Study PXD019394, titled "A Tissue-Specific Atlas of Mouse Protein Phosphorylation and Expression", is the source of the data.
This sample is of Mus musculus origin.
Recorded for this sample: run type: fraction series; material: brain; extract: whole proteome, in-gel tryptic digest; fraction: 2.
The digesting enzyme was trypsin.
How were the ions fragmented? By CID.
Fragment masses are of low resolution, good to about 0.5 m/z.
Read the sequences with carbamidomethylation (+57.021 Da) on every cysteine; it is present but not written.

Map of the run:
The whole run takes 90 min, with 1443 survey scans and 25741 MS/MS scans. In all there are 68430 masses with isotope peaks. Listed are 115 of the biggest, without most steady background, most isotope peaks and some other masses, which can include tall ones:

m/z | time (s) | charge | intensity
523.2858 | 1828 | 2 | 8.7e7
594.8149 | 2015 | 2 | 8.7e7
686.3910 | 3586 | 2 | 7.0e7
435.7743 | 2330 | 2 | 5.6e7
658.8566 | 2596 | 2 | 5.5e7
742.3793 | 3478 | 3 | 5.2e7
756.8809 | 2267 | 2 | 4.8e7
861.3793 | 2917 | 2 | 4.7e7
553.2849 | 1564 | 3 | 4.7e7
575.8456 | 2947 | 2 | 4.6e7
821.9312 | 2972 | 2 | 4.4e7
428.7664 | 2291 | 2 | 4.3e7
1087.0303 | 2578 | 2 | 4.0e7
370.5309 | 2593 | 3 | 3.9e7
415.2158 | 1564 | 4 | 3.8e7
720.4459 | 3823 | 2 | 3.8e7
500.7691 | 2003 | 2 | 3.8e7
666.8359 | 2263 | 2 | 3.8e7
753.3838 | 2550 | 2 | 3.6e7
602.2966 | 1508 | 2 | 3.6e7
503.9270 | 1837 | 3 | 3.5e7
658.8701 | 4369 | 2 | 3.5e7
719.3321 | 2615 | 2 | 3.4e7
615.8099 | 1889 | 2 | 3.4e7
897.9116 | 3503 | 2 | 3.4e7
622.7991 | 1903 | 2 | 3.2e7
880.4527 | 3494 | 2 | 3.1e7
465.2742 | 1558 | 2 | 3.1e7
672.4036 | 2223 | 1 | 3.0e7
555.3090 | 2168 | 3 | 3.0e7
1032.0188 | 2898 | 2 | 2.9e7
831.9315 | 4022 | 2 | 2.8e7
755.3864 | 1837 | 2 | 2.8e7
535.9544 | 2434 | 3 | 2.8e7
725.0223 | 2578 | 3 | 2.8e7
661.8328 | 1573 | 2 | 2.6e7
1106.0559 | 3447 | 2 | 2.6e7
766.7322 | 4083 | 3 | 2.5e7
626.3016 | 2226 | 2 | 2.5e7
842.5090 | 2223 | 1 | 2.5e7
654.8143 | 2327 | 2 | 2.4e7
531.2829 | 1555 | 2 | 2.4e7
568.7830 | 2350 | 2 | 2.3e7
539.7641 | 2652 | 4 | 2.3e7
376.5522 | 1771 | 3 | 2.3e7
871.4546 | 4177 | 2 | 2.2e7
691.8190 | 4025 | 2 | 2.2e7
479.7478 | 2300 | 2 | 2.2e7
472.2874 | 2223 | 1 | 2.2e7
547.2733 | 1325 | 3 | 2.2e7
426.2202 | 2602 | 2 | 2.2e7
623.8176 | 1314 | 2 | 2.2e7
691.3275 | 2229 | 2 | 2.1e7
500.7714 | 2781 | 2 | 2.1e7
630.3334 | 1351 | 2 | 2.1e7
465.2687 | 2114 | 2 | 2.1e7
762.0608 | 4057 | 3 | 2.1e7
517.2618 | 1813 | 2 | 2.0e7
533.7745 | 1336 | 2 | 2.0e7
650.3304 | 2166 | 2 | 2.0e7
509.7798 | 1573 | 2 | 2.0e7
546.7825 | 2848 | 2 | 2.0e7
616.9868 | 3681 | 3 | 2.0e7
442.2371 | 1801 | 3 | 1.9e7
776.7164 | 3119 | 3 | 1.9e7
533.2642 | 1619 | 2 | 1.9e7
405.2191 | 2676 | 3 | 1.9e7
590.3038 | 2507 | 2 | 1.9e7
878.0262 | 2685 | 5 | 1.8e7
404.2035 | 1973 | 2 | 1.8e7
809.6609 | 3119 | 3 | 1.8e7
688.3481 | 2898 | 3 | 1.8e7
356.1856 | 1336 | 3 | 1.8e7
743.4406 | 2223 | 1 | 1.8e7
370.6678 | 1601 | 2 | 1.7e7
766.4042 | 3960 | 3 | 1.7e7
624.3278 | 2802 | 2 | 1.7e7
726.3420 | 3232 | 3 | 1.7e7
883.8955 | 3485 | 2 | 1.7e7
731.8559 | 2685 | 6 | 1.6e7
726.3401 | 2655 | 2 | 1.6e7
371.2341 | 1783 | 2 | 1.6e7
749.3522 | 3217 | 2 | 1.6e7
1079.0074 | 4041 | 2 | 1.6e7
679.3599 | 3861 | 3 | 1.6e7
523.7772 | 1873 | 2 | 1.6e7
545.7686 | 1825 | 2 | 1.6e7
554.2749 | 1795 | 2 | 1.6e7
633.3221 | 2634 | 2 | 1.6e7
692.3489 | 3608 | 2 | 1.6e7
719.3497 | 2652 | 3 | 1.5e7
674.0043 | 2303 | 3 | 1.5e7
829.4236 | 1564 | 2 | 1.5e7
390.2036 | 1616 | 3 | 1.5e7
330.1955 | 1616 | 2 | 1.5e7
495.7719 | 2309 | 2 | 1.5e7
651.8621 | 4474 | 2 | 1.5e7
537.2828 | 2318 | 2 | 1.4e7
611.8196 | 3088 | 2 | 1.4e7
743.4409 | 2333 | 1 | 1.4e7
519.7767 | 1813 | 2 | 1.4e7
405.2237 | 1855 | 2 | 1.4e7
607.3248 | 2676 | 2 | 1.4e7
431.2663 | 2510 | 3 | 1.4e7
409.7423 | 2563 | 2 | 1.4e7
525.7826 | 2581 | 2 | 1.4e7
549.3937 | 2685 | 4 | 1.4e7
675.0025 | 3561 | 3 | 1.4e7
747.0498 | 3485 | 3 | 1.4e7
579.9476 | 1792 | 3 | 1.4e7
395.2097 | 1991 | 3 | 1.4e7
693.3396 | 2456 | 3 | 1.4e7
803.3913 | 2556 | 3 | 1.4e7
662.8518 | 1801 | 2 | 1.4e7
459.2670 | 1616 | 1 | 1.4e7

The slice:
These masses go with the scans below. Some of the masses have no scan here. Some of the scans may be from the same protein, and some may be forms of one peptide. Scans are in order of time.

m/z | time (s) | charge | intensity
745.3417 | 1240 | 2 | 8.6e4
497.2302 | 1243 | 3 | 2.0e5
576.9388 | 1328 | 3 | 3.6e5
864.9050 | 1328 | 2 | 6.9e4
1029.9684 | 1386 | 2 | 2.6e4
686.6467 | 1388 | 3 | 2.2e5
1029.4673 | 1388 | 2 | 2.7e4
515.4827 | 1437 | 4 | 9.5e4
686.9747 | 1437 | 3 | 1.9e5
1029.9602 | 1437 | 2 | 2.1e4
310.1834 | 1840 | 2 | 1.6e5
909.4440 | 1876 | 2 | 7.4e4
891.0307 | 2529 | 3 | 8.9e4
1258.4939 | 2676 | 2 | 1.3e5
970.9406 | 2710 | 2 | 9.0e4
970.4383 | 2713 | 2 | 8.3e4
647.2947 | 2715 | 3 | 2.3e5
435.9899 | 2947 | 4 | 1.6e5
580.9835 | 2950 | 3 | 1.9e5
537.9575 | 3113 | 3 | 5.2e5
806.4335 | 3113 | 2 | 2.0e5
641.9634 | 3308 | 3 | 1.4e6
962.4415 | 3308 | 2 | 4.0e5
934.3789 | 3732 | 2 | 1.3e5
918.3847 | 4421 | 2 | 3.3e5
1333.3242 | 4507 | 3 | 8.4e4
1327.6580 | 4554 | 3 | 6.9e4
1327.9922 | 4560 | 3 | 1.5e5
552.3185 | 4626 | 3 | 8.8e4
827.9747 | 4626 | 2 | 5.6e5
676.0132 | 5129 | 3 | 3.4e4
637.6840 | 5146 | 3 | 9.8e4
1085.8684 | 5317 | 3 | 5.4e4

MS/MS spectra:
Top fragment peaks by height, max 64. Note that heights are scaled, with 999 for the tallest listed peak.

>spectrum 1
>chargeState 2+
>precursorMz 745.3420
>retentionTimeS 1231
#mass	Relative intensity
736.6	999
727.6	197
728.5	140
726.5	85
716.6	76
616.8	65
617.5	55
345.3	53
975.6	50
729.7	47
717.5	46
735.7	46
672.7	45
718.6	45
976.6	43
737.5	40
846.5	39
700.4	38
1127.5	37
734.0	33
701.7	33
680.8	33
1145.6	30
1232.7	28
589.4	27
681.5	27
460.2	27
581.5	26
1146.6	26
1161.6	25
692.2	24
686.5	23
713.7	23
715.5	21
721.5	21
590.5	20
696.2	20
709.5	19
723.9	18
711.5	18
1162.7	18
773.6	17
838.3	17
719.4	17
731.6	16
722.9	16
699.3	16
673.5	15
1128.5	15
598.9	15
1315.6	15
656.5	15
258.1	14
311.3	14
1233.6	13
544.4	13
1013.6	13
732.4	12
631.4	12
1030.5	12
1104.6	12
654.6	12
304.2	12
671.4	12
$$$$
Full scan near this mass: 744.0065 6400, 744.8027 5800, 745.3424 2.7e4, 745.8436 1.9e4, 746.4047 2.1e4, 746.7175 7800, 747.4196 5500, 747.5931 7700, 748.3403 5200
Leading candidate: EQAGEEEKEDAVR
Confidence in the match: 0.99
Alternative assignments: n/a
Protein: Sodium channel protein type 2 subunit alpha (Scn2a, B1AWN6)
Explained peaks: 345.3 (y(3)), 460.2 (y(4)), 581.5 (y(10)^2), 589.4 (y(5)), 700.4 (y(6)-NH3), 736.6 (precursor-H2O^2), 846.5 (y(7)), 975.6 (y(8)), 1030.5 (b(9)), 1127.5 (b(10)-H2O), 1145.6 (b(10)), 1146.6 (b(10) isotope), 1161.6 (y(10)), 1162.7 (y(10) isotope), 1232.7 (y(11)), 1233.6 (y(11) isotope), 1315.6 (b(12))

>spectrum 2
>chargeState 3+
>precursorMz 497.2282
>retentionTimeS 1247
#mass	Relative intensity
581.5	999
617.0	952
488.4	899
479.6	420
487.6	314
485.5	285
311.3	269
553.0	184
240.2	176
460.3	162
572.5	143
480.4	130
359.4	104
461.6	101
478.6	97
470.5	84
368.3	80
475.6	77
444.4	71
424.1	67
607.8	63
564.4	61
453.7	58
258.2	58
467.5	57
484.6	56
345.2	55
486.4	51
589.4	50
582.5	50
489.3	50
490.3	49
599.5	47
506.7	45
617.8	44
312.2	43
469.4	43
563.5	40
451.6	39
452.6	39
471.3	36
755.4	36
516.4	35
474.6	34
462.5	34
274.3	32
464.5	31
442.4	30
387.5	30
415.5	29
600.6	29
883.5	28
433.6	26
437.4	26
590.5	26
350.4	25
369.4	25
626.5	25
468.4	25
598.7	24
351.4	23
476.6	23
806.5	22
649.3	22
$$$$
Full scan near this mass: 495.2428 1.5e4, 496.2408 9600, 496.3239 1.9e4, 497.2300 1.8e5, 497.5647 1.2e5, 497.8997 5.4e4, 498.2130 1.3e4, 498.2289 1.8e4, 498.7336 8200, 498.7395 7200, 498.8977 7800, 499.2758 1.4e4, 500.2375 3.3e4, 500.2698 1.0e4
Same neutral mass as scan 1, in a different charge state and at about the same time. Shared peaks include that scan's y(3), y(4), y(5) and y(10)^2.
Leading candidate: EQAGEEEKEDAVR
Confidence in the match: 0.99
Alternative assignments: n/a
Protein: Sodium channel protein type 2 subunit alpha (Scn2a, B1AWN6)
Explained peaks: 240.2 (b(2)-H2O or y(6)^3), 258.2 (b(2)), 274.3 (y(2)), 311.3 (b(3)-H2O), 345.2 (y(3)), 359.4 (y(6)^2), 368.3 (b(4)-H2O), 369.4 (b(4)-H2O isotope), 460.3 (y(4)), 488.4 (y(8)^2), 553.0 (y(9)^2), 581.5 (y(10)^2), 589.4 (y(5)), 590.5 (y(5) isotope), 617.0 (y(11)^2)

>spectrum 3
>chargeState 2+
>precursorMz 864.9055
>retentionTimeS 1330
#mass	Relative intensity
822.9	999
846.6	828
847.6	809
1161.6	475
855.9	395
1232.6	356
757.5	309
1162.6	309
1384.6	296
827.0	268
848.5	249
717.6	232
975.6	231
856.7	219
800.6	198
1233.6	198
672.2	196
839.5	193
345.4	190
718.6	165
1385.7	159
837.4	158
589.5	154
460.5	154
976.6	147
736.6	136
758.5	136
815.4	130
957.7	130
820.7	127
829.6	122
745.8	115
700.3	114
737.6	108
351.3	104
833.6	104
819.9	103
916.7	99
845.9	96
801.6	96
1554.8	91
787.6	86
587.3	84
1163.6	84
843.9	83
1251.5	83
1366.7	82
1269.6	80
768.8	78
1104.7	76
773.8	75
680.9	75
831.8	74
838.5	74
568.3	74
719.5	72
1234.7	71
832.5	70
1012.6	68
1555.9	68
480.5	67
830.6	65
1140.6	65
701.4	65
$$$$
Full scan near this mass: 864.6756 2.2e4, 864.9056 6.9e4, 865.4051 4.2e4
Relative to scan 1, the neutral mass is about 239.13 Da heavier. Shared peaks include scan 1's y(3), y(4), y(5), y(7), y(8), y(10) and y(11). Moved by the same mass: that scan's b(9) to 1269.6 (b(11) here), b(10) to 1384.6 (b(12) here), b(12) to 1554.8 (b(14) here).
Leading candidate: [-17.0265]-QKEQAGEEEKEDAVR
Confidence in the match: 0.99
Alternative assignments: n/a
Protein: Sodium channel protein type 2 subunit alpha (Scn2a, B1AWN6)
Explained peaks: 345.4 (y(3)), 351.3 (b(3)-H2O), 460.5 (y(4)), 480.5 (b(4)-NH3), 568.3 (b(5)), 589.5 (y(5)), 680.9 (y(12)^2), 717.6 (y(6)), 736.6 (b(7)-H2O or y(13)-H2O^2), 800.6 (y(14)-H2O^2), 829.6 (y(7)-NH3), 830.6 (y(7)-NH3 isotope), 846.6 (y(7)), 855.9 (precursor-H2O^2), 957.7 (y(8)-H2O), 975.6 (y(8)), 976.6 (y(8) isotope), 1012.6 (b(9)), 1104.7 (y(9)), 1140.6 (b(10)), 1161.6 (y(10)), 1162.6 (y(10) isotope), 1232.6 (y(11)), 1233.6 (y(11) isotope), 1269.6 (b(11)), 1366.7 (b(12)-H2O), 1384.6 (b(12)), 1385.7 (b(12) isotope), 1554.8 (b(14)), 1555.9 (b(14) isotope)

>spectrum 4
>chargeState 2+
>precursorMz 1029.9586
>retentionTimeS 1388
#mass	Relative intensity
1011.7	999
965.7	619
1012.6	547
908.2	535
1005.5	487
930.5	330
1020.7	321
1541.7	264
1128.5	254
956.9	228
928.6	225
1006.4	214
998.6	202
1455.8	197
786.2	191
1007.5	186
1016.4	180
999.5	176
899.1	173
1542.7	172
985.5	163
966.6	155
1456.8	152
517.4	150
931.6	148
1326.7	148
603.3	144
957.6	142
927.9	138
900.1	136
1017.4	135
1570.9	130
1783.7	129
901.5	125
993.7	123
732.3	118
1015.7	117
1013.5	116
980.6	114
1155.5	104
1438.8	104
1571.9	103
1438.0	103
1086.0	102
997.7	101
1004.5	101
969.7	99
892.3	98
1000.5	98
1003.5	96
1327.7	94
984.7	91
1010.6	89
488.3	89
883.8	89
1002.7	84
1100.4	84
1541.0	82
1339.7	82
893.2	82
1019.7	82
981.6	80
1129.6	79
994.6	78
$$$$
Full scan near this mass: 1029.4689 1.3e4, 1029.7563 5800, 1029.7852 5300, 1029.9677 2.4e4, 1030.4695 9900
Leading candidate: KDEDDENGPKPNSDLEAGK selected as M+1
Confidence in the match: 0.75
Alternative assignments: KDEDDEN[+0.9840]GPKPNSDLEAGK (prob. 0.15)
Protein: Sodium channel protein type 2 subunit alpha (Scn2a, B1AWN6)
Explained peaks (best match): 488.3 (b(4)), 517.4 (y(5)), 603.3 (b(5)), 732.3 (b(6)), 908.2 (y(17)^2), 927.9 (b(17)^2), 930.5 (y(9)), 931.6 (y(9) isotope), 965.7 (y(18)^2), 1020.7 (precursor-H2O^2), 1128.5 (b(10)), 1129.6 (b(10) isotope), 1155.5 (y(11)), 1326.7 (y(13)), 1327.7 (y(13) isotope), 1339.7 (b(12)), 1455.8 (y(14)), 1456.8 (y(14) isotope), 1541.7 (b(14)), 1542.7 (b(14) isotope), 1570.9 (y(15)), 1571.9 (y(15) isotope), 1783.7 (b(16))

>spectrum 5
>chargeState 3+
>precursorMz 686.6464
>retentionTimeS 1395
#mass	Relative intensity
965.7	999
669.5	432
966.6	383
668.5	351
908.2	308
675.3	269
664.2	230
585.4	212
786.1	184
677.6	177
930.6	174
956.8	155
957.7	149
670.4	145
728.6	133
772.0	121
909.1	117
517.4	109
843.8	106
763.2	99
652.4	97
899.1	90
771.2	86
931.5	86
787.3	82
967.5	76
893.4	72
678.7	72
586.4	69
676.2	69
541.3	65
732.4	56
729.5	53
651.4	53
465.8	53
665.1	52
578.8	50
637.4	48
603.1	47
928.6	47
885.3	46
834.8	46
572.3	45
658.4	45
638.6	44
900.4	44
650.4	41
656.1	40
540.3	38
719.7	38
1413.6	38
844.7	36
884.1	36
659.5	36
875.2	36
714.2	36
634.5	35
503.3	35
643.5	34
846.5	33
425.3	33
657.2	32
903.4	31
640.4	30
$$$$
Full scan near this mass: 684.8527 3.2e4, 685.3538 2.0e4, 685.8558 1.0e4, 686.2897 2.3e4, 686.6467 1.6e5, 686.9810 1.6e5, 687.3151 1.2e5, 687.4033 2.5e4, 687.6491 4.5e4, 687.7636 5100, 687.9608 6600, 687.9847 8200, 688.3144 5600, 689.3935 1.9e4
Leading candidate: KDEDDENGPKPNSDLEAGK
Confidence in the match: 0.99
Alternative assignments: n/a
Protein: Sodium channel protein type 2 subunit alpha (Scn2a, B1AWN6)
Explained peaks: 465.8 (y(9)^2), 517.4 (y(5)), 603.1 (b(5)), 664.2 (y(13)^2), 728.6 (y(14)^2), 732.4 (b(6)), 771.2 (b(14)^2), 786.1 (y(15)^2), 843.8 (y(16)^2), 846.5 (b(7)), 885.3 (b(8)-H2O), 899.1 (y(17)-H2O^2), 903.4 (b(8)), 908.2 (y(17)^2), 930.6 (y(9)), 931.5 (y(9) isotope), 965.7 (y(18)^2)

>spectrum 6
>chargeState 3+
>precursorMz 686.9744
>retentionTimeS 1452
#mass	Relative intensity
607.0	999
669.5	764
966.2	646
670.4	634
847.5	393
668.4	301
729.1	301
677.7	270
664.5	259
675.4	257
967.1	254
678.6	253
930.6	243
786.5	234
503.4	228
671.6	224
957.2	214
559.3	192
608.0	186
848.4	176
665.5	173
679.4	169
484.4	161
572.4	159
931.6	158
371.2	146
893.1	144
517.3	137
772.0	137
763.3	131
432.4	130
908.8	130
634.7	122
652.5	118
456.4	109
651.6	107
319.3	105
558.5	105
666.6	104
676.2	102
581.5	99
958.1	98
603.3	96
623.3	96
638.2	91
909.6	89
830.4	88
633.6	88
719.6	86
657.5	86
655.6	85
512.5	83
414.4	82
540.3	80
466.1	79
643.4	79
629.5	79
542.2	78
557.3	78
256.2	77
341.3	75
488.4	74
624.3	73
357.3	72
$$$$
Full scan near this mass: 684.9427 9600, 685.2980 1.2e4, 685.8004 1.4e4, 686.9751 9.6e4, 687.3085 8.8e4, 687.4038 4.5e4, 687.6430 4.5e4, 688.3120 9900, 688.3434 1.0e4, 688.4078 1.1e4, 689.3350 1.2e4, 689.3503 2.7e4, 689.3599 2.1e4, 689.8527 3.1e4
Relative to scan 5, the neutral mass is about 0.98 Da heavier. Shared peaks include scan 5's b(5), y(5), y(9), y(9)^2, y(13)^2, y(14)^2 and y(15)^2.
Leading candidate: KDEDDEN[+0.9840]GPKPNSDLEAGK
Confidence in the match: 0.95
Alternative assignments: n/a
Protein: Sodium channel protein type 2 subunit alpha (Scn2a, B1AWN6)
Explained peaks: 466.1 (y(9)^2), 488.4 (b(4)), 517.3 (y(5)), 603.3 (b(5)), 607.0 (y(12)^2), 664.5 (y(13)^2), 719.6 (y(7)), 729.1 (y(14)^2), 772.0 (b(14)^2), 786.5 (y(15)^2), 847.5 (b(7)), 848.4 (b(7) isotope), 893.1 (b(16)^2), 908.8 (y(17)^2), 930.6 (y(9)), 931.6 (y(9) isotope), 957.2 (b(18)^2 or y(18)-H2O^2), 966.2 (y(18)^2)

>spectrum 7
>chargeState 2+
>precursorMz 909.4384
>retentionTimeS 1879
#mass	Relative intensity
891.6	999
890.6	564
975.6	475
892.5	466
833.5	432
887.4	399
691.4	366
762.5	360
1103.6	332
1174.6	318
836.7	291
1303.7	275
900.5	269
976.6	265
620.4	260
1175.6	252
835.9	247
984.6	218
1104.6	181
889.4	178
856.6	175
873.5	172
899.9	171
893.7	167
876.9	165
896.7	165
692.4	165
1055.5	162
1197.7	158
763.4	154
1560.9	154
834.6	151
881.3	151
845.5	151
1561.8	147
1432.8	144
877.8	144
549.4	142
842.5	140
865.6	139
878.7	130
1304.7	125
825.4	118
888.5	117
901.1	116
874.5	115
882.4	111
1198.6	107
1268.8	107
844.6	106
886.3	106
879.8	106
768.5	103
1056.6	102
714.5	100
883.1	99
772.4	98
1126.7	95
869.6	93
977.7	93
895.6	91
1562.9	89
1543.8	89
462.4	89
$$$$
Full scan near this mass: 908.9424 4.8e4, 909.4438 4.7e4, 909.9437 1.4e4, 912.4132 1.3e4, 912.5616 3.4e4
Leading candidate: KQQEEAQAAAAAASAESR selected as M+1
Confidence in the match: 0.90
Alternative assignments: n/a
Protein: Sodium channel protein type 2 subunit alpha (Scn2a, B1AWN6)
Explained peaks: 462.4 (y(4)), 549.4 (y(5)), 620.4 (y(6)), 691.4 (y(7)), 692.4 (y(7) isotope), 714.5 (b(6)), 762.5 (y(8)), 763.4 (y(8) isotope), 825.4 (b(7)-NH3), 833.5 (y(9)), 834.6 (y(9) isotope), 842.5 (b(7)), 895.6 (b(8)-H2O), 975.6 (y(11)), 976.6 (y(11) isotope), 984.6 (b(9)), 1055.5 (b(10)), 1056.6 (b(10) isotope), 1103.6 (y(12)), 1104.6 (y(12) isotope), 1126.7 (b(11)), 1174.6 (y(13)), 1175.6 (y(13) isotope), 1197.7 (b(12)), 1198.6 (b(12) isotope), 1268.8 (b(13)), 1303.7 (y(14)), 1304.7 (y(14) isotope), 1432.8 (y(15)), 1543.8 (y(16)-NH3), 1560.9 (y(16)), 1561.8 (y(16) isotope)

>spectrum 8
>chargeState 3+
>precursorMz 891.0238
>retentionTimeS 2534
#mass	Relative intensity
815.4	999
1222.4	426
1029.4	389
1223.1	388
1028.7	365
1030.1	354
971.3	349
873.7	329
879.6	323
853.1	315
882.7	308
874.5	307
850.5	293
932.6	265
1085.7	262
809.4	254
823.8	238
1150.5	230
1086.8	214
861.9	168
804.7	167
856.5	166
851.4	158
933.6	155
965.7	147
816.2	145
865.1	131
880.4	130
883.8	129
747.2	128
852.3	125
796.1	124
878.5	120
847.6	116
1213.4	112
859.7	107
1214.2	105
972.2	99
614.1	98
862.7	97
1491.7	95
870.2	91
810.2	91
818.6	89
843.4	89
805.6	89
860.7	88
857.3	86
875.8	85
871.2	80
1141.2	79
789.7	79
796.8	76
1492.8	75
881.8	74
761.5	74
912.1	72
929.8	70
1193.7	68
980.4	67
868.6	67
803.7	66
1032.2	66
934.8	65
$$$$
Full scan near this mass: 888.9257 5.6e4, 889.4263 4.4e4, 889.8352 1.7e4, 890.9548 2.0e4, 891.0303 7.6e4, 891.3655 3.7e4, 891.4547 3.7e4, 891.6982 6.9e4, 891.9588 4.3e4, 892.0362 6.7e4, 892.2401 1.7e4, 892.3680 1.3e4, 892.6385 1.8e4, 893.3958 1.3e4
Leading candidate: DIGSENDFADDEHSTFEDNDSRR
Confidence in the match: 0.80
Alternative assignments: something else (prob. 0.20)
Protein: Sodium channel protein type 2 subunit alpha (Scn2a, B1AWN6), if the peptide is right
Explained peaks: 747.2 (y(12)^2), 804.7 (y(13)^2), 815.4 (y(21)^3), 853.1 (y(22)^3 or y(14)-H2O^2), 861.9 (y(14)^2), 878.5 (b(8)), 881.8 (b(16)-H2O^2), 971.3 (y(16)^2), 1028.7 (y(17)^2), 1085.7 (y(18)^2), 1141.2 (y(19)-H2O^2), 1193.7 (y(20)^2), 1222.4 (y(21)^2)

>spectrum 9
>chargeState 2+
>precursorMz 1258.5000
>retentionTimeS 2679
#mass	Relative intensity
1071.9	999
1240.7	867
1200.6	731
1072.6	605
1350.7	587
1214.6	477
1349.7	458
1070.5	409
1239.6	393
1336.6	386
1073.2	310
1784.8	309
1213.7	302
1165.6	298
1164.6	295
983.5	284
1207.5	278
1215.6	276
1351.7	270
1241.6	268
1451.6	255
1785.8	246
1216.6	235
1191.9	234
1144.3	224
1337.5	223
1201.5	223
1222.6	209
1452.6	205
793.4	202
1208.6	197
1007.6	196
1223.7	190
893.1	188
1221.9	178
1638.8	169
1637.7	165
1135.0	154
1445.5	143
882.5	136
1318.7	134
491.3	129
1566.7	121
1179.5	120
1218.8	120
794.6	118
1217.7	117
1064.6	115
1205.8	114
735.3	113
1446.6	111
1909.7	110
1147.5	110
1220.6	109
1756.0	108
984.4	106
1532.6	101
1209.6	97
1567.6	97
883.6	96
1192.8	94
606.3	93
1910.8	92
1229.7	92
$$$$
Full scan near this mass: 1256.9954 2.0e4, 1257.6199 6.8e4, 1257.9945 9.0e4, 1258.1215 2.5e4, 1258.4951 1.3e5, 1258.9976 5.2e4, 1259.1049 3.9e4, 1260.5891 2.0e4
Leading candidate: DIGSENDFADDEHSTFEDNDSR selected as M+1
Confidence in the match: 0.99
Alternative assignments: n/a
Protein: Sodium channel protein type 2 subunit alpha (Scn2a, B1AWN6)
Explained peaks: 491.3 (y(4)), 606.3 (y(5)), 735.3 (y(6)), 882.5 (y(7)), 883.6 (y(7) isotope), 893.1 (y(15)^2), 983.5 (y(8)), 984.4 (y(8) isotope), 1007.6 (y(17)^2), 1064.6 (b(10)), 1070.5 (y(9)), 1071.9 (y(18)^2), 1135.0 (y(20)-H2O^2), 1144.3 (y(20)^2), 1179.5 (b(11)), 1200.6 (y(21)^2), 1207.5 (y(10)), 1208.6 (y(10) isotope), 1336.6 (y(11)), 1337.5 (y(11) isotope), 1445.5 (b(13)), 1446.6 (b(13) isotope), 1451.6 (y(12)), 1452.6 (y(12) isotope), 1532.6 (b(14)), 1566.7 (y(13)), 1567.6 (y(13) isotope), 1637.7 (y(14)), 1638.8 (y(14) isotope), 1784.8 (y(15)), 1785.8 (y(15) isotope), 1909.7 (b(17)), 1910.8 (b(17) isotope)

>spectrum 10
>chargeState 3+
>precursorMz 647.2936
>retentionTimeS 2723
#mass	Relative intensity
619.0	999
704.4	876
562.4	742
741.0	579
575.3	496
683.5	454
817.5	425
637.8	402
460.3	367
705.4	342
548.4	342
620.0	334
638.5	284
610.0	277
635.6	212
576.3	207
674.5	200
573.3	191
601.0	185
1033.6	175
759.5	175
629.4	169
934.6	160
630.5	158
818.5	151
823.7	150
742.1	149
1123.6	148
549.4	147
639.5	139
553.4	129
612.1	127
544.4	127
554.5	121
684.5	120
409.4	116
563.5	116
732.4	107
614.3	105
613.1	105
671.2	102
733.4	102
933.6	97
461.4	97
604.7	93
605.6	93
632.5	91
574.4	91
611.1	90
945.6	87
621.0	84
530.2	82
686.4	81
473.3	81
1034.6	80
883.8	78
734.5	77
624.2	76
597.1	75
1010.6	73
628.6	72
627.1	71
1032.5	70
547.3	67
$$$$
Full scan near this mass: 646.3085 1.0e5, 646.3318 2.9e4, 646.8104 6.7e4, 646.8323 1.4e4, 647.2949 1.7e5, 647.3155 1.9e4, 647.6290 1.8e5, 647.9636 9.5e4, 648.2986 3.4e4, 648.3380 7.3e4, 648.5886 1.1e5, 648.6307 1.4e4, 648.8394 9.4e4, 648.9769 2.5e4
Leading candidate: SSSYHVSM[+15.9949]DLLEDPTSR
Confidence in the match: 0.99
Alternative assignments: n/a
Protein: Sodium channel protein type 2 subunit alpha (Scn2a, B1AWN6)
Explained peaks: 409.4 (y(7)^2), 460.3 (y(4)), 461.4 (y(4) isotope), 553.4 (b(10)-H2O^2), 562.4 (b(10)^2), 575.3 (y(5)), 576.3 (y(5) isotope), 597.1 (y(10)^2), 610.0 (b(11)-H2O^2), 619.0 (b(11)^2), 674.5 (b(12)-H2O^2), 683.5 (b(12)^2), 686.4 (y(6)-H2O), 704.4 (y(6)), 705.4 (y(6) isotope), 741.0 (b(13)^2), 817.5 (y(7)), 818.5 (y(7) isotope), 1010.6 (b(9)), 1123.6 (b(10))

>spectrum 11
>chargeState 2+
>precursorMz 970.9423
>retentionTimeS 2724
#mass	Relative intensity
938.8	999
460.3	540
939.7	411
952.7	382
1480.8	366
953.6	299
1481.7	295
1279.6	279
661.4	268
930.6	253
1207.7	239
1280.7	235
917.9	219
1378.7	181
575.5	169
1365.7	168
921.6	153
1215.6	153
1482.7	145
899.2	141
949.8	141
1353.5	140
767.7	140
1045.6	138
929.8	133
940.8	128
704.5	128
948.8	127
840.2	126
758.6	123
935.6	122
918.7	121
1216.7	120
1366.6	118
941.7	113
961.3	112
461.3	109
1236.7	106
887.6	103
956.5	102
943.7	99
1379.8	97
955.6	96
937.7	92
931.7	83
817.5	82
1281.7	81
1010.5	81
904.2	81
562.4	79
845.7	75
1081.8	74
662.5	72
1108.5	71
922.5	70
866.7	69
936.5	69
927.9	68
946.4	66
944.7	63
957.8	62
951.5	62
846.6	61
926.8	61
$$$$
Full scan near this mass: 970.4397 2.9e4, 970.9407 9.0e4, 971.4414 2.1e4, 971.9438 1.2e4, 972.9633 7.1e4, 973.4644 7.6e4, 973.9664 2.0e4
Leading candidate: SSSYHVSM[+15.9949]DLLEDPTSR selected as M+1
Confidence in the match: 0.99
Alternative assignments: n/a
Protein: Sodium channel protein type 2 subunit alpha (Scn2a, B1AWN6)
Explained peaks: 460.3 (y(4)), 461.3 (y(4) isotope), 562.4 (b(5)), 575.5 (y(5)), 661.4 (b(6)), 662.5 (b(6) isotope), 704.5 (y(6)), 758.6 (y(13)^2), 817.5 (y(7)), 840.2 (y(14)^2 or b(15)^2), 930.6 (y(8)), 931.7 (y(8) isotope), 1010.5 (b(9)), 1045.6 (y(9)), 1236.7 (b(11)), 1279.6 (y(11)), 1280.7 (y(11) isotope), 1365.7 (b(12)), 1366.6 (b(12) isotope), 1378.7 (y(12)), 1379.8 (y(12) isotope), 1480.8 (b(13)), 1481.7 (b(13) isotope)

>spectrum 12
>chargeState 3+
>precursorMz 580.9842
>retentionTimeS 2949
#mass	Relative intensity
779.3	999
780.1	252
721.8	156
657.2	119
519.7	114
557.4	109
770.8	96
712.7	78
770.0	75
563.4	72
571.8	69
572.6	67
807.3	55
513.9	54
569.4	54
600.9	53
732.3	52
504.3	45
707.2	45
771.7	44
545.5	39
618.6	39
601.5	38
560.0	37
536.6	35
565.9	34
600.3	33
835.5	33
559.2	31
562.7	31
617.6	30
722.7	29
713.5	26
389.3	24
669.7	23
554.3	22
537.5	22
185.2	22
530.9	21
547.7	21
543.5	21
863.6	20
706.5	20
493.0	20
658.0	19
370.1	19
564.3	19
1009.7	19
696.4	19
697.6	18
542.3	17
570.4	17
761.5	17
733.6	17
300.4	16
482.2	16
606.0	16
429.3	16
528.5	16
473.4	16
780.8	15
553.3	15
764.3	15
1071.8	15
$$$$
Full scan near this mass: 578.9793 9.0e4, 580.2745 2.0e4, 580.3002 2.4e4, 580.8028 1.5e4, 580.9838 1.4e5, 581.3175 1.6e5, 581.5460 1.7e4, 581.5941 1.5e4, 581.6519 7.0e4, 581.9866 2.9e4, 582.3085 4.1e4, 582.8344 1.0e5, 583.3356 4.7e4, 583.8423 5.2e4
Leading candidate: ALDEIKPLEDLDNKK
Confidence in the match: 0.99
Alternative assignments: n/a
Protein: Sodium channel protein type 2 subunit alpha (Scn2a, B1AWN6) (or a close relative)
Explained peaks: 185.2 (b(2)), 389.3 (y(3)), 504.3 (y(4)), 519.7 (y(13)^3), 557.4 (y(14)^3), 562.7 (b(10)^2), 657.2 (y(11)^2), 721.8 (y(12)^2), 732.3 (y(6)), 770.8 (y(13)-NH3^2), 779.3 (y(13)^2), 835.5 (y(14)^2)

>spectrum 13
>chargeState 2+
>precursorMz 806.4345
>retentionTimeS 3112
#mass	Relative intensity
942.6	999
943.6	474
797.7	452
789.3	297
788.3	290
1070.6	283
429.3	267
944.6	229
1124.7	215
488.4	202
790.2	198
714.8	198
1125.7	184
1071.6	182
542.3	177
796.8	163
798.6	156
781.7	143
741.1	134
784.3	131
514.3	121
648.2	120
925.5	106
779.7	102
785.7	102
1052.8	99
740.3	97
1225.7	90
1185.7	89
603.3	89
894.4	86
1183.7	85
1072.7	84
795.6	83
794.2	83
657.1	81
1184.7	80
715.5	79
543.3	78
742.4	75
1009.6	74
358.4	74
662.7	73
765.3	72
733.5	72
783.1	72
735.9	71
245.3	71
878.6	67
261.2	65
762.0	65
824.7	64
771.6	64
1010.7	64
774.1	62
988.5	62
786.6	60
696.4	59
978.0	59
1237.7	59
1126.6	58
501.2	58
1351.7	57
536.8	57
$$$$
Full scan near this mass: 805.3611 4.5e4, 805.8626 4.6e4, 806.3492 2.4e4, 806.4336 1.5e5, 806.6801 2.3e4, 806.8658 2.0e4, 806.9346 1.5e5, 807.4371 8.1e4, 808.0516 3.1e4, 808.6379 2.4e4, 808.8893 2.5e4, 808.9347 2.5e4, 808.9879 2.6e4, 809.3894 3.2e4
Leading candidate: ALDEIKPLEDLNNK
Confidence in the match: 0.99
Alternative assignments: n/a
Protein: Sodium channel protein type 2 subunit alpha (Scn2a, B1AWN6)
Explained peaks: 261.2 (y(2)), 429.3 (b(4)), 488.4 (y(4)), 514.3 (a(5)), 542.3 (b(5)), 543.3 (b(5) isotope), 603.3 (y(5)), 657.1 (y(11)^2), 714.8 (y(12)^2), 733.5 (b(13)^2), 762.0 (y(13)-H2O^2), 797.7 (precursor-H2O^2), 925.5 (y(8)-NH3), 942.6 (y(8)), 943.6 (y(8) isotope), 1009.6 (b(9)), 1070.6 (y(9)), 1071.6 (y(9) isotope), 1124.7 (b(10)), 1125.7 (b(10) isotope), 1183.7 (y(10)), 1184.7 (y(10) isotope), 1237.7 (b(11)), 1351.7 (b(12))

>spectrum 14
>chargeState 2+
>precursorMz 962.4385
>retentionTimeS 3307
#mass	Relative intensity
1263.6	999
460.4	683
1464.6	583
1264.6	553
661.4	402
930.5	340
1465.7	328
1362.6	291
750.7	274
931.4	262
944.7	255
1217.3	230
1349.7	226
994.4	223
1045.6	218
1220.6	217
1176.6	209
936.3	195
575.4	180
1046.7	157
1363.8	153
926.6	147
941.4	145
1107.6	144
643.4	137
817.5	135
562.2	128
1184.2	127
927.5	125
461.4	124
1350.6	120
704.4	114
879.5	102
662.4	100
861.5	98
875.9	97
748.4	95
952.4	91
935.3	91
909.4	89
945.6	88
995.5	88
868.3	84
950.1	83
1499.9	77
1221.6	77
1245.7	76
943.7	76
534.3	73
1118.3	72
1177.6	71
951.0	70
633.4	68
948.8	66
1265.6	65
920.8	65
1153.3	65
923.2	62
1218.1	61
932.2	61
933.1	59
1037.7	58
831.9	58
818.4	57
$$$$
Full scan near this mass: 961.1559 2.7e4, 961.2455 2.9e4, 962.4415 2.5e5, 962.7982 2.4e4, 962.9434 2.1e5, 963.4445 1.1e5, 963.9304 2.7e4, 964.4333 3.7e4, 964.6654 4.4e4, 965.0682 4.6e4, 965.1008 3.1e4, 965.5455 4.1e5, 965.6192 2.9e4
Relative to scan 10, the neutral mass is about 16.00 Da lighter. The peaks in common include scan 10's y(4), y(5), y(6) and y(7). Shifted by that mass: that scan's b(9) to 994.4, b(10) to 1107.6.
Leading candidate: SSSYHVSMDLLEDPTSR
Confidence in the match: 0.99
Alternative assignments: n/a
Protein: Sodium channel protein type 2 subunit alpha (Scn2a, B1AWN6)
Explained peaks: 460.4 (y(4)), 461.4 (y(4) isotope), 534.3 (a(5)), 562.2 (b(5)), 575.4 (y(5)), 633.4 (a(6)), 643.4 (b(6)-H2O), 661.4 (b(6)), 662.4 (b(6) isotope), 704.4 (y(6)), 748.4 (b(7)), 750.7 (y(13)^2), 817.5 (y(7)), 818.4 (y(7) isotope), 861.5 (b(8)-H2O), 879.5 (b(8)), 930.5 (y(8)), 994.4 (b(9)), 995.5 (b(9) isotope), 1045.6 (y(9)), 1046.7 (y(9) isotope), 1107.6 (b(10)), 1176.6 (y(10)), 1177.6 (y(10) isotope), 1220.6 (b(11)), 1221.6 (b(11) isotope), 1245.7 (y(11)-H2O), 1263.6 (y(11)), 1264.6 (y(11) isotope), 1349.7 (b(12)), 1350.6 (b(12) isotope), 1362.6 (y(12)), 1363.8 (y(12) isotope), 1464.6 (b(13)), 1465.7 (b(13) isotope), 1499.9 (y(13))

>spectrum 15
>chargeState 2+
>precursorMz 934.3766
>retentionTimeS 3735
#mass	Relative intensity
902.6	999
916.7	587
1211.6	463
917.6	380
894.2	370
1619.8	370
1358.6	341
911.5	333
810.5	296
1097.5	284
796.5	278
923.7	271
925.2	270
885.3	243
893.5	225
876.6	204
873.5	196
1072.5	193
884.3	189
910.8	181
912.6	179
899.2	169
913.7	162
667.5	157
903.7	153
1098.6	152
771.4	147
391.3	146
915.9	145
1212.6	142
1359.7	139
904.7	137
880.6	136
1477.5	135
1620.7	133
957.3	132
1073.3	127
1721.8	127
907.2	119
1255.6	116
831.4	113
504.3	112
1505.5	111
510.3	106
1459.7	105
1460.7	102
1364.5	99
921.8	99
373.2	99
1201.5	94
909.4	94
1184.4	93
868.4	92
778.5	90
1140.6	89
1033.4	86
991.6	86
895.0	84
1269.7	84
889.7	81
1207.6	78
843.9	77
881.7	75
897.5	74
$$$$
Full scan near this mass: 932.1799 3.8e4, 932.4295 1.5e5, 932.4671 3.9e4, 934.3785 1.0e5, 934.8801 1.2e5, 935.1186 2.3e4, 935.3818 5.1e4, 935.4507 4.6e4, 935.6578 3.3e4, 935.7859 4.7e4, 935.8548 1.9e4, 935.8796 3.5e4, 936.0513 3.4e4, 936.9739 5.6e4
Leading candidate: TM[+15.9949]NM[+15.9949]FNWDEYIEDK
Confidence in the match: 0.99
Alternative assignments: n/a
Protein: Sodium channel protein type 2 subunit alpha (Scn2a, B1AWN6)
Explained peaks: 373.2 (y(3)-H2O), 391.3 (y(3)), 504.3 (y(4)), 510.3 (b(4)), 667.5 (y(5)), 771.4 (b(6)), 778.5 (y(6)-H2O), 796.5 (y(6)), 810.5 (y(12)^2), 893.5 (y(7)-H2O), 911.5 (y(7)), 912.6 (y(7) isotope), 957.3 (b(7)), 1072.5 (b(8)), 1073.3 (b(8) isotope), 1097.5 (y(8)), 1098.6 (y(8) isotope), 1184.4 (b(9)-NH3), 1201.5 (b(9)), 1211.6 (y(9)), 1212.6 (y(9) isotope), 1358.6 (y(10)), 1359.7 (y(10) isotope), 1364.5 (b(10)), 1459.7 (b(11)-H2O), 1477.5 (b(11)), 1505.5 (y(11)), 1619.8 (y(12)), 1620.7 (y(12) isotope), 1721.8 (b(13))

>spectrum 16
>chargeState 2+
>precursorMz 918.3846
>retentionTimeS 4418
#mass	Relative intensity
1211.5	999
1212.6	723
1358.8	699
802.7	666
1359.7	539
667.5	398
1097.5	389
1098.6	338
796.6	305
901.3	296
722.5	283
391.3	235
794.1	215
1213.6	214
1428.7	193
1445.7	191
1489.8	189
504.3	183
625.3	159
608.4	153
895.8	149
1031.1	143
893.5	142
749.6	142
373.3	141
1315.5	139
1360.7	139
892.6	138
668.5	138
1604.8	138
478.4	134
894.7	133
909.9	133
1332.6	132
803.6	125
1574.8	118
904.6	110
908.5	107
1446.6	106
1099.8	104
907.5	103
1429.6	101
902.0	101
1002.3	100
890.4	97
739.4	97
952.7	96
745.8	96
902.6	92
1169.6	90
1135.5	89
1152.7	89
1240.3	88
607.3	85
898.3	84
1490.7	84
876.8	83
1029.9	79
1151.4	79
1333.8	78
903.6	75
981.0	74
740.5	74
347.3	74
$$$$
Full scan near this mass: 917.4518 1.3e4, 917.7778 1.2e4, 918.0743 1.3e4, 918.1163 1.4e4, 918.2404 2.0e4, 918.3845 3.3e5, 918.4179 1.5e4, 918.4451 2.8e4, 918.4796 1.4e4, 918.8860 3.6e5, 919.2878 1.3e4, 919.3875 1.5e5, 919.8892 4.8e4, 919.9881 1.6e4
Against scan 15, this peptide measures about 31.98 Da lighter. Shared peaks include scan 15's y(3), y(4), y(5), y(6), y(8), y(9) and y(10). Moved by the same mass: that scan's b(4) to 478.4, b(6) to 739.4, b(9) to 1169.6, b(10) to 1332.6, b(11) to 1445.7.
Leading candidate: TMNMFNWDEYIEDK
Confidence in the match: 0.99
Alternative assignments: n/a
Protein: Sodium channel protein type 2 subunit alpha (Scn2a, B1AWN6)
Explained peaks: 347.3 (b(3)), 373.3 (y(3)-H2O), 391.3 (y(3)), 478.4 (b(4)), 504.3 (y(4)), 607.3 (b(5)-H2O), 608.4 (b(5)-NH3), 625.3 (b(5)), 667.5 (y(5)), 668.5 (y(5) isotope), 722.5 (b(6)-NH3), 739.4 (b(6)), 796.6 (y(6)), 802.7 (y(12)^2), 893.5 (y(7)-H2O), 907.5 (b(7)-H2O), 908.5 (b(7)-NH3), 1097.5 (y(8)), 1098.6 (y(8) isotope), 1151.4 (b(9)-H2O), 1169.6 (b(9)), 1211.5 (y(9)), 1212.6 (y(9) isotope), 1315.5 (b(10)-NH3), 1332.6 (b(10)), 1358.8 (y(10)), 1359.7 (y(10) isotope), 1428.7 (b(11)-NH3), 1429.6 (b(11)-NH3 isotope), 1445.7 (b(11)), 1446.6 (b(11) isotope), 1489.8 (y(11)), 1490.7 (y(11) isotope), 1574.8 (b(12))

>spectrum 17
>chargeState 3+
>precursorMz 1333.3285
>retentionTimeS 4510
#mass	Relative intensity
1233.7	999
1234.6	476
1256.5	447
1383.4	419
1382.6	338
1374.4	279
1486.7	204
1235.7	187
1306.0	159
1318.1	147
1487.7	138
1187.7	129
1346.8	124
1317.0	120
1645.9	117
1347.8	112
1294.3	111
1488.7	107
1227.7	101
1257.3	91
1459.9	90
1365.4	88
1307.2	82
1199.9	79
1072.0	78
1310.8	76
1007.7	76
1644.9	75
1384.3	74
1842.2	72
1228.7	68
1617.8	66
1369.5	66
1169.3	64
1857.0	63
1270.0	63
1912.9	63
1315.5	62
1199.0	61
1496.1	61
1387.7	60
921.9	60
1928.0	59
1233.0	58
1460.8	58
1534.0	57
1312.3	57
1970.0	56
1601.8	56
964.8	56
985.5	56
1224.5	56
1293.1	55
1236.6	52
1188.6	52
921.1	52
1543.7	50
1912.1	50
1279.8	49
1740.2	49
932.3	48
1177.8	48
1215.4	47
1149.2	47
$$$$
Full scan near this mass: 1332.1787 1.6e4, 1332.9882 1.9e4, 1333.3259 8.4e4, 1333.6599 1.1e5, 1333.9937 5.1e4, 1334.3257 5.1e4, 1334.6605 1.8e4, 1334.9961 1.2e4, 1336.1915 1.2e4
Leading candidate: M[+15.9949]HSAVDCN[+0.9840]GVVSLVGGPSALTSPVGQLLPEGTTTETEIR selected as M+1
Confidence in the match: 0.90
Alternative assignments: n/a
Protein: Sodium channel protein type 2 subunit alpha (Scn2a, B1AWN6)
Explained peaks: 921.1 (y(17)^2), 932.3 (b(8)), 1007.7 (y(9)), 1187.7 (b(11)), 1188.6 (b(11) isotope), 1227.7 (y(24)^2), 1233.7 (y(11)), 1234.6 (y(11) isotope), 1256.5 (y(25)^2), 1306.0 (y(26)^2), 1346.8 (y(12)), 1347.8 (y(12) isotope), 1382.6 (b(28)^2), 1387.7 (b(13)), 1459.9 (y(13)), 1460.8 (y(13) isotope), 1486.7 (b(14)), 1487.7 (b(14) isotope), 1543.7 (b(15)), 1644.9 (y(15)), 1857.0 (y(37)^2), 1912.1 (b(38)^2), 1928.0 (y(18))

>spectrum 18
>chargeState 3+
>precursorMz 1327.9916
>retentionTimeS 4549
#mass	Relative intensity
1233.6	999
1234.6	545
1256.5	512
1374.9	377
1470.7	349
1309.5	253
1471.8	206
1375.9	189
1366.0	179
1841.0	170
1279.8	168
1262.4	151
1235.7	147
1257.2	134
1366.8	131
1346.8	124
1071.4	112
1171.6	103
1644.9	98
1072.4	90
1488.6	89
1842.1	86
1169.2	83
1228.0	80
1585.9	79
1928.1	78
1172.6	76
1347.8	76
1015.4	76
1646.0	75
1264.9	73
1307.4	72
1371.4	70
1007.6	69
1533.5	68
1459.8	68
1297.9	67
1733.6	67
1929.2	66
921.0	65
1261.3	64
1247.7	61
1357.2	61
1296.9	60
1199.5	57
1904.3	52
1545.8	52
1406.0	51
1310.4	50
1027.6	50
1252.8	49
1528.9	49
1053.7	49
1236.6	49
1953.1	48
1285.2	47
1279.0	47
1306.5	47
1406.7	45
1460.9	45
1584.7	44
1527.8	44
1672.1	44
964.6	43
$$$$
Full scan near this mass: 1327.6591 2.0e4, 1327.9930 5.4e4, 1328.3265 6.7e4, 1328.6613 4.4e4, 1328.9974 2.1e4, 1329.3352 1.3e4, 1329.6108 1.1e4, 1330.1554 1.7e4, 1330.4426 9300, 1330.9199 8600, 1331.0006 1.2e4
Leading candidate: MHSAVDCN[+0.9840]GVVSLVGGPSALTSPVGQLLPEGTTTETEIR selected as M+1
Confidence in the match: 0.90
Alternative assignments: n/a
Protein: Sodium channel protein type 2 subunit alpha (Scn2a, B1AWN6)
Explained peaks: 964.6 (y(18)^2), 1007.6 (y(9)), 1027.6 (b(21)^2), 1071.4 (b(22)^2), 1169.2 (b(24)^2), 1171.6 (b(11)), 1172.6 (b(11) isotope), 1233.6 (y(11)), 1234.6 (y(11) isotope), 1256.5 (y(25)^2), 1309.5 (b(27)-H2O^2 or b(27)-NH3^2), 1346.8 (y(12)), 1347.8 (y(12) isotope), 1366.0 (b(28)-H2O^2), 1374.9 (b(28)^2), 1406.0 (y(28)^2), 1459.8 (y(13)), 1460.9 (y(13) isotope), 1470.7 (b(14)), 1471.8 (b(14) isotope), 1527.8 (b(15)), 1528.9 (b(15) isotope), 1533.5 (y(31)^2), 1584.7 (b(16)), 1644.9 (y(15)), 1646.0 (y(15) isotope), 1841.0 (y(17)), 1842.1 (y(17) isotope), 1928.1 (y(18)), 1929.2 (y(18) isotope), 1953.1 (b(20))

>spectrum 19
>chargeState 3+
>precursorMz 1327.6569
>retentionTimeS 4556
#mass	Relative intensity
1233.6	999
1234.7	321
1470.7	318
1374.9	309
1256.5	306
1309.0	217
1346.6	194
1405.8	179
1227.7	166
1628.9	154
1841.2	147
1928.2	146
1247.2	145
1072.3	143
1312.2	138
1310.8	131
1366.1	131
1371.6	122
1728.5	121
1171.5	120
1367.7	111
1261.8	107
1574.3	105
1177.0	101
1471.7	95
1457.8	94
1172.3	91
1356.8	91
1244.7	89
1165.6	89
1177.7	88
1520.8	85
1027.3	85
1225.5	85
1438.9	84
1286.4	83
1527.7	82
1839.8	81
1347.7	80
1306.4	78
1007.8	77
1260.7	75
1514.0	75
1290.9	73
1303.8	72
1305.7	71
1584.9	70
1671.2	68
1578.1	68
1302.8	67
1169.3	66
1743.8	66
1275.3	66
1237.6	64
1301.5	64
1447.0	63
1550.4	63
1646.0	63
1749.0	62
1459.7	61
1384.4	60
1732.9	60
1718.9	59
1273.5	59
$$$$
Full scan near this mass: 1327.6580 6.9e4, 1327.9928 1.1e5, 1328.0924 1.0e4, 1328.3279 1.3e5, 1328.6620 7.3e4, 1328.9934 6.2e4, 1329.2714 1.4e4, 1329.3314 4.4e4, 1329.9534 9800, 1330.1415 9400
Leading candidate: MHSAVDCN[+0.9840]GVVSLVGGPSALTSPVGQLLPEGTTTETEIR
Confidence in the match: 0.80
Alternative assignments: something else (prob. 0.20)
Protein: Sodium channel protein type 2 subunit alpha (Scn2a, B1AWN6), if the peptide is right
Explained peaks: 1169.3 (b(24)^2), 1171.5 (b(11)), 1172.3 (b(11) isotope), 1227.7 (y(24)^2), 1233.6 (y(11)), 1234.7 (y(11) isotope), 1247.2 (y(25)-H2O^2), 1256.5 (y(25)^2), 1261.8 (b(26)^2), 1305.7 (y(26)^2), 1346.6 (y(12)), 1347.7 (y(12) isotope), 1371.6 (b(13)), 1374.9 (b(28)^2), 1405.8 (y(28)^2), 1459.7 (y(13)), 1470.7 (b(14)), 1471.7 (b(14) isotope), 1527.7 (b(15)), 1584.9 (b(16)), 1671.2 (y(33)^2), 1728.5 (y(34)^2), 1743.8 (y(16)), 1839.8 (b(19)), 1841.2 (y(17)), 1928.2 (y(18))

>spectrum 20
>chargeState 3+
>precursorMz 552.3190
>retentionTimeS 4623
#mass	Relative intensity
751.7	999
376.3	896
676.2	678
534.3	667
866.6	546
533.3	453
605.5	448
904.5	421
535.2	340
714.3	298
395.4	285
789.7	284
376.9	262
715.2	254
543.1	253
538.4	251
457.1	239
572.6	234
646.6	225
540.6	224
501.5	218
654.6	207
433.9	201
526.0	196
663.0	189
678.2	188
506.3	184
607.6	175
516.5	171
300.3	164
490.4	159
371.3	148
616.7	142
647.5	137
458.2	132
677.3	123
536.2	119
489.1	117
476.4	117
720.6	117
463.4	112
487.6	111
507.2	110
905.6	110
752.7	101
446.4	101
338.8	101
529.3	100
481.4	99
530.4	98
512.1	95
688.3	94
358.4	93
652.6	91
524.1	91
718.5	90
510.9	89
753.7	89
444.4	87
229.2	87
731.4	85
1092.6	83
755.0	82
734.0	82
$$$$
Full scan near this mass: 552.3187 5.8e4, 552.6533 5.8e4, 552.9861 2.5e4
Leading candidate: LSDFAAALDPPLLIAK
Confidence in the match: 0.99
Alternative assignments: n/a
Protein: Sodium channel protein type 2 subunit alpha (Scn2a, B1AWN6) (or a close relative)
Explained peaks: 376.3 (y(7)^2), 395.4 (b(8)^2), 433.9 (y(8)^2), 444.4 (y(4)), 463.4 (b(4)), 490.4 (y(9)^2), 501.5 (b(10)^2), 526.0 (y(10)^2), 534.3 (b(5)), 605.5 (b(6)), 654.6 (y(6)), 663.0 (b(13)^2), 676.2 (b(7)), 677.3 (b(7) isotope), 751.7 (y(7)), 752.7 (y(7) isotope), 755.0 (b(15)^2), 789.7 (b(8)), 866.6 (y(8)), 904.5 (b(9)), 905.6 (b(9) isotope)

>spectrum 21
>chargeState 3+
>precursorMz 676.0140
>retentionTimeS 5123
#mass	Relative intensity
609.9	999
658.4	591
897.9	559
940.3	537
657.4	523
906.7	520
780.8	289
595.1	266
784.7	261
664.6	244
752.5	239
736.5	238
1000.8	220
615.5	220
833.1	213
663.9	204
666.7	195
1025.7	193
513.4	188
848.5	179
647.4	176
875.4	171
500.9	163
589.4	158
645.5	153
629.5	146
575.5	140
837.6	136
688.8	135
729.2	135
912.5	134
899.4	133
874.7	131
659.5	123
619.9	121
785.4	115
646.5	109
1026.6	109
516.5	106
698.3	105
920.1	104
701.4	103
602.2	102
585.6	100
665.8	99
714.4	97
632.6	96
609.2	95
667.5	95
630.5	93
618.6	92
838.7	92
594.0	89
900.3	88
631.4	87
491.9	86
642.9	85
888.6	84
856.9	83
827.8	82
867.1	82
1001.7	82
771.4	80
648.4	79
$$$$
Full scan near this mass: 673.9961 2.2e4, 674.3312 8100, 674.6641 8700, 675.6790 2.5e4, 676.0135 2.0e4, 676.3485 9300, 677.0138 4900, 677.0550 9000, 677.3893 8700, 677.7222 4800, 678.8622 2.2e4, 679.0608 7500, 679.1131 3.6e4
Leading candidate: NVEYTFTGIYTFESLIK selected as M+1
Confidence in the match: 0.75
Alternative assignments: something else (prob. 0.25)
Protein: Sodium channel protein type 2 subunit alpha (Scn2a, B1AWN6) (or a close relative), if the peptide is right
Explained peaks: 500.9 (y(8)^2), 513.4 (b(9)^2), 589.4 (y(5) or b(5)-H2O), 595.1 (b(10)^2), 645.5 (b(11)^2), 736.5 (y(6)), 837.6 (y(7)), 838.7 (y(7) isotope), 906.7 (y(15)^2), 912.5 (b(8)), 940.3 (b(16)^2), 1000.8 (y(8)), 1001.7 (y(8) isotope), 1025.7 (b(9)), 1026.6 (b(9) isotope)

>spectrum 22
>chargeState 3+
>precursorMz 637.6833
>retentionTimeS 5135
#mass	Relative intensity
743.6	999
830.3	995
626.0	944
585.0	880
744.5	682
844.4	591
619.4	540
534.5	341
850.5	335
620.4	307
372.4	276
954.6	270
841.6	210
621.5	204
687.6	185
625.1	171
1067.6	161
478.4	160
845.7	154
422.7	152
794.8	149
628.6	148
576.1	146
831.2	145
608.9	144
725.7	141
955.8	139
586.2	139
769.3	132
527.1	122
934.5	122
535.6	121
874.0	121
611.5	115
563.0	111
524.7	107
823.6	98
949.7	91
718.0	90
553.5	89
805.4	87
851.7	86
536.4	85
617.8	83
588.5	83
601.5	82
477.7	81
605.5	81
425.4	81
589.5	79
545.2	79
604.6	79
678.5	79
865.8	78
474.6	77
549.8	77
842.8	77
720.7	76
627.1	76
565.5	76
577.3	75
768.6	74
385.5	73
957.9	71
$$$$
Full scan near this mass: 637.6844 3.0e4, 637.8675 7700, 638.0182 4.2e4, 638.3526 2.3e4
Leading candidate: FSATSALYILTPFNPLR
Confidence in the match: 0.45
Alternative assignments: FSATSALYILTPFNPIR (prob. 0.45)
Protein: Sodium channel protein type 2 subunit alpha (Scn2a, B1AWN6) (or a close relative)
Explained peaks (best match): 372.4 (y(6)^2), 385.5 (y(3)), 534.5 (b(10)^2), 565.5 (b(6)), 576.1 (b(11)-H2O^2), 585.0 (b(11)^2), 617.8 (y(10)^2), 678.5 (b(7)), 743.6 (y(6)), 841.6 (b(8)), 842.8 (b(8) isotope), 844.4 (y(7)), 954.6 (b(9)), 955.8 (b(9) isotope), 957.9 (y(8)), 1067.6 (b(10))

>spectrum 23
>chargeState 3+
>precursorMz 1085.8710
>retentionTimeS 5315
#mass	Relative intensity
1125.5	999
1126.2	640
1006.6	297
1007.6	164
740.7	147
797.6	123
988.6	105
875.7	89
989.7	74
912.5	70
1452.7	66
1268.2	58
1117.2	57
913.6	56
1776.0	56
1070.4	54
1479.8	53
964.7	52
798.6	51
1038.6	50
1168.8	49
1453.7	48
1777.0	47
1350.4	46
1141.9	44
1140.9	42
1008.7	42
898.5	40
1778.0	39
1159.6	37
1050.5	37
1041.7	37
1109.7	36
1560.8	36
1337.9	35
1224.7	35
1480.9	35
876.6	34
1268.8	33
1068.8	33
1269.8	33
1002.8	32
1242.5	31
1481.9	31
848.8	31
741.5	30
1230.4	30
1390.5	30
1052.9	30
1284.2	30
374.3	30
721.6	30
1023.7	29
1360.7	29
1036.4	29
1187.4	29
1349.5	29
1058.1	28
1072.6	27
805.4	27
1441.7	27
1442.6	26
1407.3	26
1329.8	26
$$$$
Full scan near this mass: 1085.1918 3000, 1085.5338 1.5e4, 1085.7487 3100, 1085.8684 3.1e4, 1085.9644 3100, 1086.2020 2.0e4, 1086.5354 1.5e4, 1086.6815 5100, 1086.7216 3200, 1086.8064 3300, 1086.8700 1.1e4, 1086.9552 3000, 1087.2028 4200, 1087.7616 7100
Leading candidate: SLPFIYGDIPPEMVSEPLEDLDPYYIN[+0.9840]K
Confidence in the match: 0.60
Alternative assignments: SLPFIYGDIPPEMVSEPLEDLDPYYINK selected as M+1 (prob. 0.30)
Protein: Sodium channel protein type 2 subunit alpha (Scn2a, B1AWN6)
Explained peaks (best match): 721.6 (b(6)), 740.7 (y(12)^2), 875.7 (b(8)-H2O), 876.6 (b(8)-H2O isotope), 898.5 (y(15)^2), 988.6 (b(9)-H2O), 989.7 (b(9)-H2O isotope), 1006.6 (b(9)), 1007.6 (b(9) isotope), 1058.1 (b(19)^2), 1125.5 (y(19)^2), 1268.2 (y(22)^2), 1329.8 (b(12)), 1479.8 (y(25)^2), 1776.0 (b(16)), 1777.0 (b(16) isotope)

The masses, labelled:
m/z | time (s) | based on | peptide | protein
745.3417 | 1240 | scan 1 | EQAGEEEKEDAVR | Scn2a
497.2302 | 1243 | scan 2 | EQAGEEEKEDAVR | Scn2a
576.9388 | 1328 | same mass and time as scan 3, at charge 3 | [-17.0265]-QKEQAGEEEKEDAVR | Scn2a
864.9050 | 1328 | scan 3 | [-17.0265]-QKEQAGEEEKEDAVR | Scn2a
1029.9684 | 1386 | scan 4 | KDEDDENGPKPNSDLEAGK selected as M+1 (modification uncertain) | Scn2a
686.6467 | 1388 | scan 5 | KDEDDENGPKPNSDLEAGK | Scn2a
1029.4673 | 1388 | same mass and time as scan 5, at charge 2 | KDEDDENGPKPNSDLEAGK | Scn2a
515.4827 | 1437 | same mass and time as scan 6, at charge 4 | KDEDDEN[+0.9840]GPKPNSDLEAGK | Scn2a
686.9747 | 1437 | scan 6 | KDEDDEN[+0.9840]GPKPNSDLEAGK | Scn2a
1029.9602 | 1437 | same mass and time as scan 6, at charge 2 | KDEDDEN[+0.9840]GPKPNSDLEAGK | Scn2a
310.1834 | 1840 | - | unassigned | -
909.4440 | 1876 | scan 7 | KQQEEAQAAAAAASAESR selected as M+1 | Scn2a
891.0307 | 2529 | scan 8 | DIGSENDFADDEHSTFEDNDSRR (uncertain) | Scn2a, if the peptide is right
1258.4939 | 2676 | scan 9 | DIGSENDFADDEHSTFEDNDSR selected as M+1 | Scn2a
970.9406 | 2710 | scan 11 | SSSYHVSM[+15.9949]DLLEDPTSR selected as M+1 | Scn2a
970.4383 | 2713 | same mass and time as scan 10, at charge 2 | SSSYHVSM[+15.9949]DLLEDPTSR | Scn2a
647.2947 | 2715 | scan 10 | SSSYHVSM[+15.9949]DLLEDPTSR | Scn2a
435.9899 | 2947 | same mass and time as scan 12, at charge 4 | ALDEIKPLEDLDNKK | Scn2a (or a close relative)
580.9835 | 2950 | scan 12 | ALDEIKPLEDLDNKK | Scn2a (or a close relative)
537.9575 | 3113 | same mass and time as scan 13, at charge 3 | ALDEIKPLEDLNNK | Scn2a
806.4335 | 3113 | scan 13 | ALDEIKPLEDLNNK | Scn2a
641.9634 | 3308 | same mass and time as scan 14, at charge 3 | SSSYHVSMDLLEDPTSR | Scn2a
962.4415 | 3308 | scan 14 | SSSYHVSMDLLEDPTSR | Scn2a
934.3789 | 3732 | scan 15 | TM[+15.9949]NM[+15.9949]FNWDEYIEDK | Scn2a
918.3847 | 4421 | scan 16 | TMNMFNWDEYIEDK | Scn2a
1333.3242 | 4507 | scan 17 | M[+15.9949]HSAVDCN[+0.9840]GVVSLVGGPSALTSPVGQLLPEGTTTETEIR selected as M+1 | Scn2a
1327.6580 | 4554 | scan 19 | MHSAVDCN[+0.9840]GVVSLVGGPSALTSPVGQLLPEGTTTETEIR (uncertain) | Scn2a, if the peptide is right
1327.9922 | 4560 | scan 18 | MHSAVDCN[+0.9840]GVVSLVGGPSALTSPVGQLLPEGTTTETEIR selected as M+1 | Scn2a
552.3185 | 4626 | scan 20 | LSDFAAALDPPLLIAK | Scn2a (or a close relative)
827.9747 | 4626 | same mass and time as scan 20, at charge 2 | LSDFAAALDPPLLIAK | Scn2a (or a close relative)
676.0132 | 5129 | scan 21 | NVEYTFTGIYTFESLIK selected as M+1 (uncertain) | Scn2a (or a close relative), if the peptide is right
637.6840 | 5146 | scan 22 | FSATSALYILTPFNPLR (I or L uncertain) | Scn2a (or a close relative)
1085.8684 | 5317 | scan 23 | SLPFIYGDIPPEMVSEPLEDLDPYYIN[+0.9840]K (uncertain) | Scn2a

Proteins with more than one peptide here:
- Scans 1, 2, 3, 4, 5, 6, 7, 9, 10, 11, 12, 13, 14, 15, 16, 17, 18, 20, 22 and 23: 13 peptides of Sodium channel protein type 2 subunit alpha (Scn2a, B1AWN6). These scans cover residues 42-88, 103-119, 310-323, 455-472, 510-524, 586-607, 644-682, 686-702, 1036-1050 and 1819-1834 of its 2006 residues. 3 of the peptides could also come from a close relative. Scans 8, 19 and 21 may belong here too.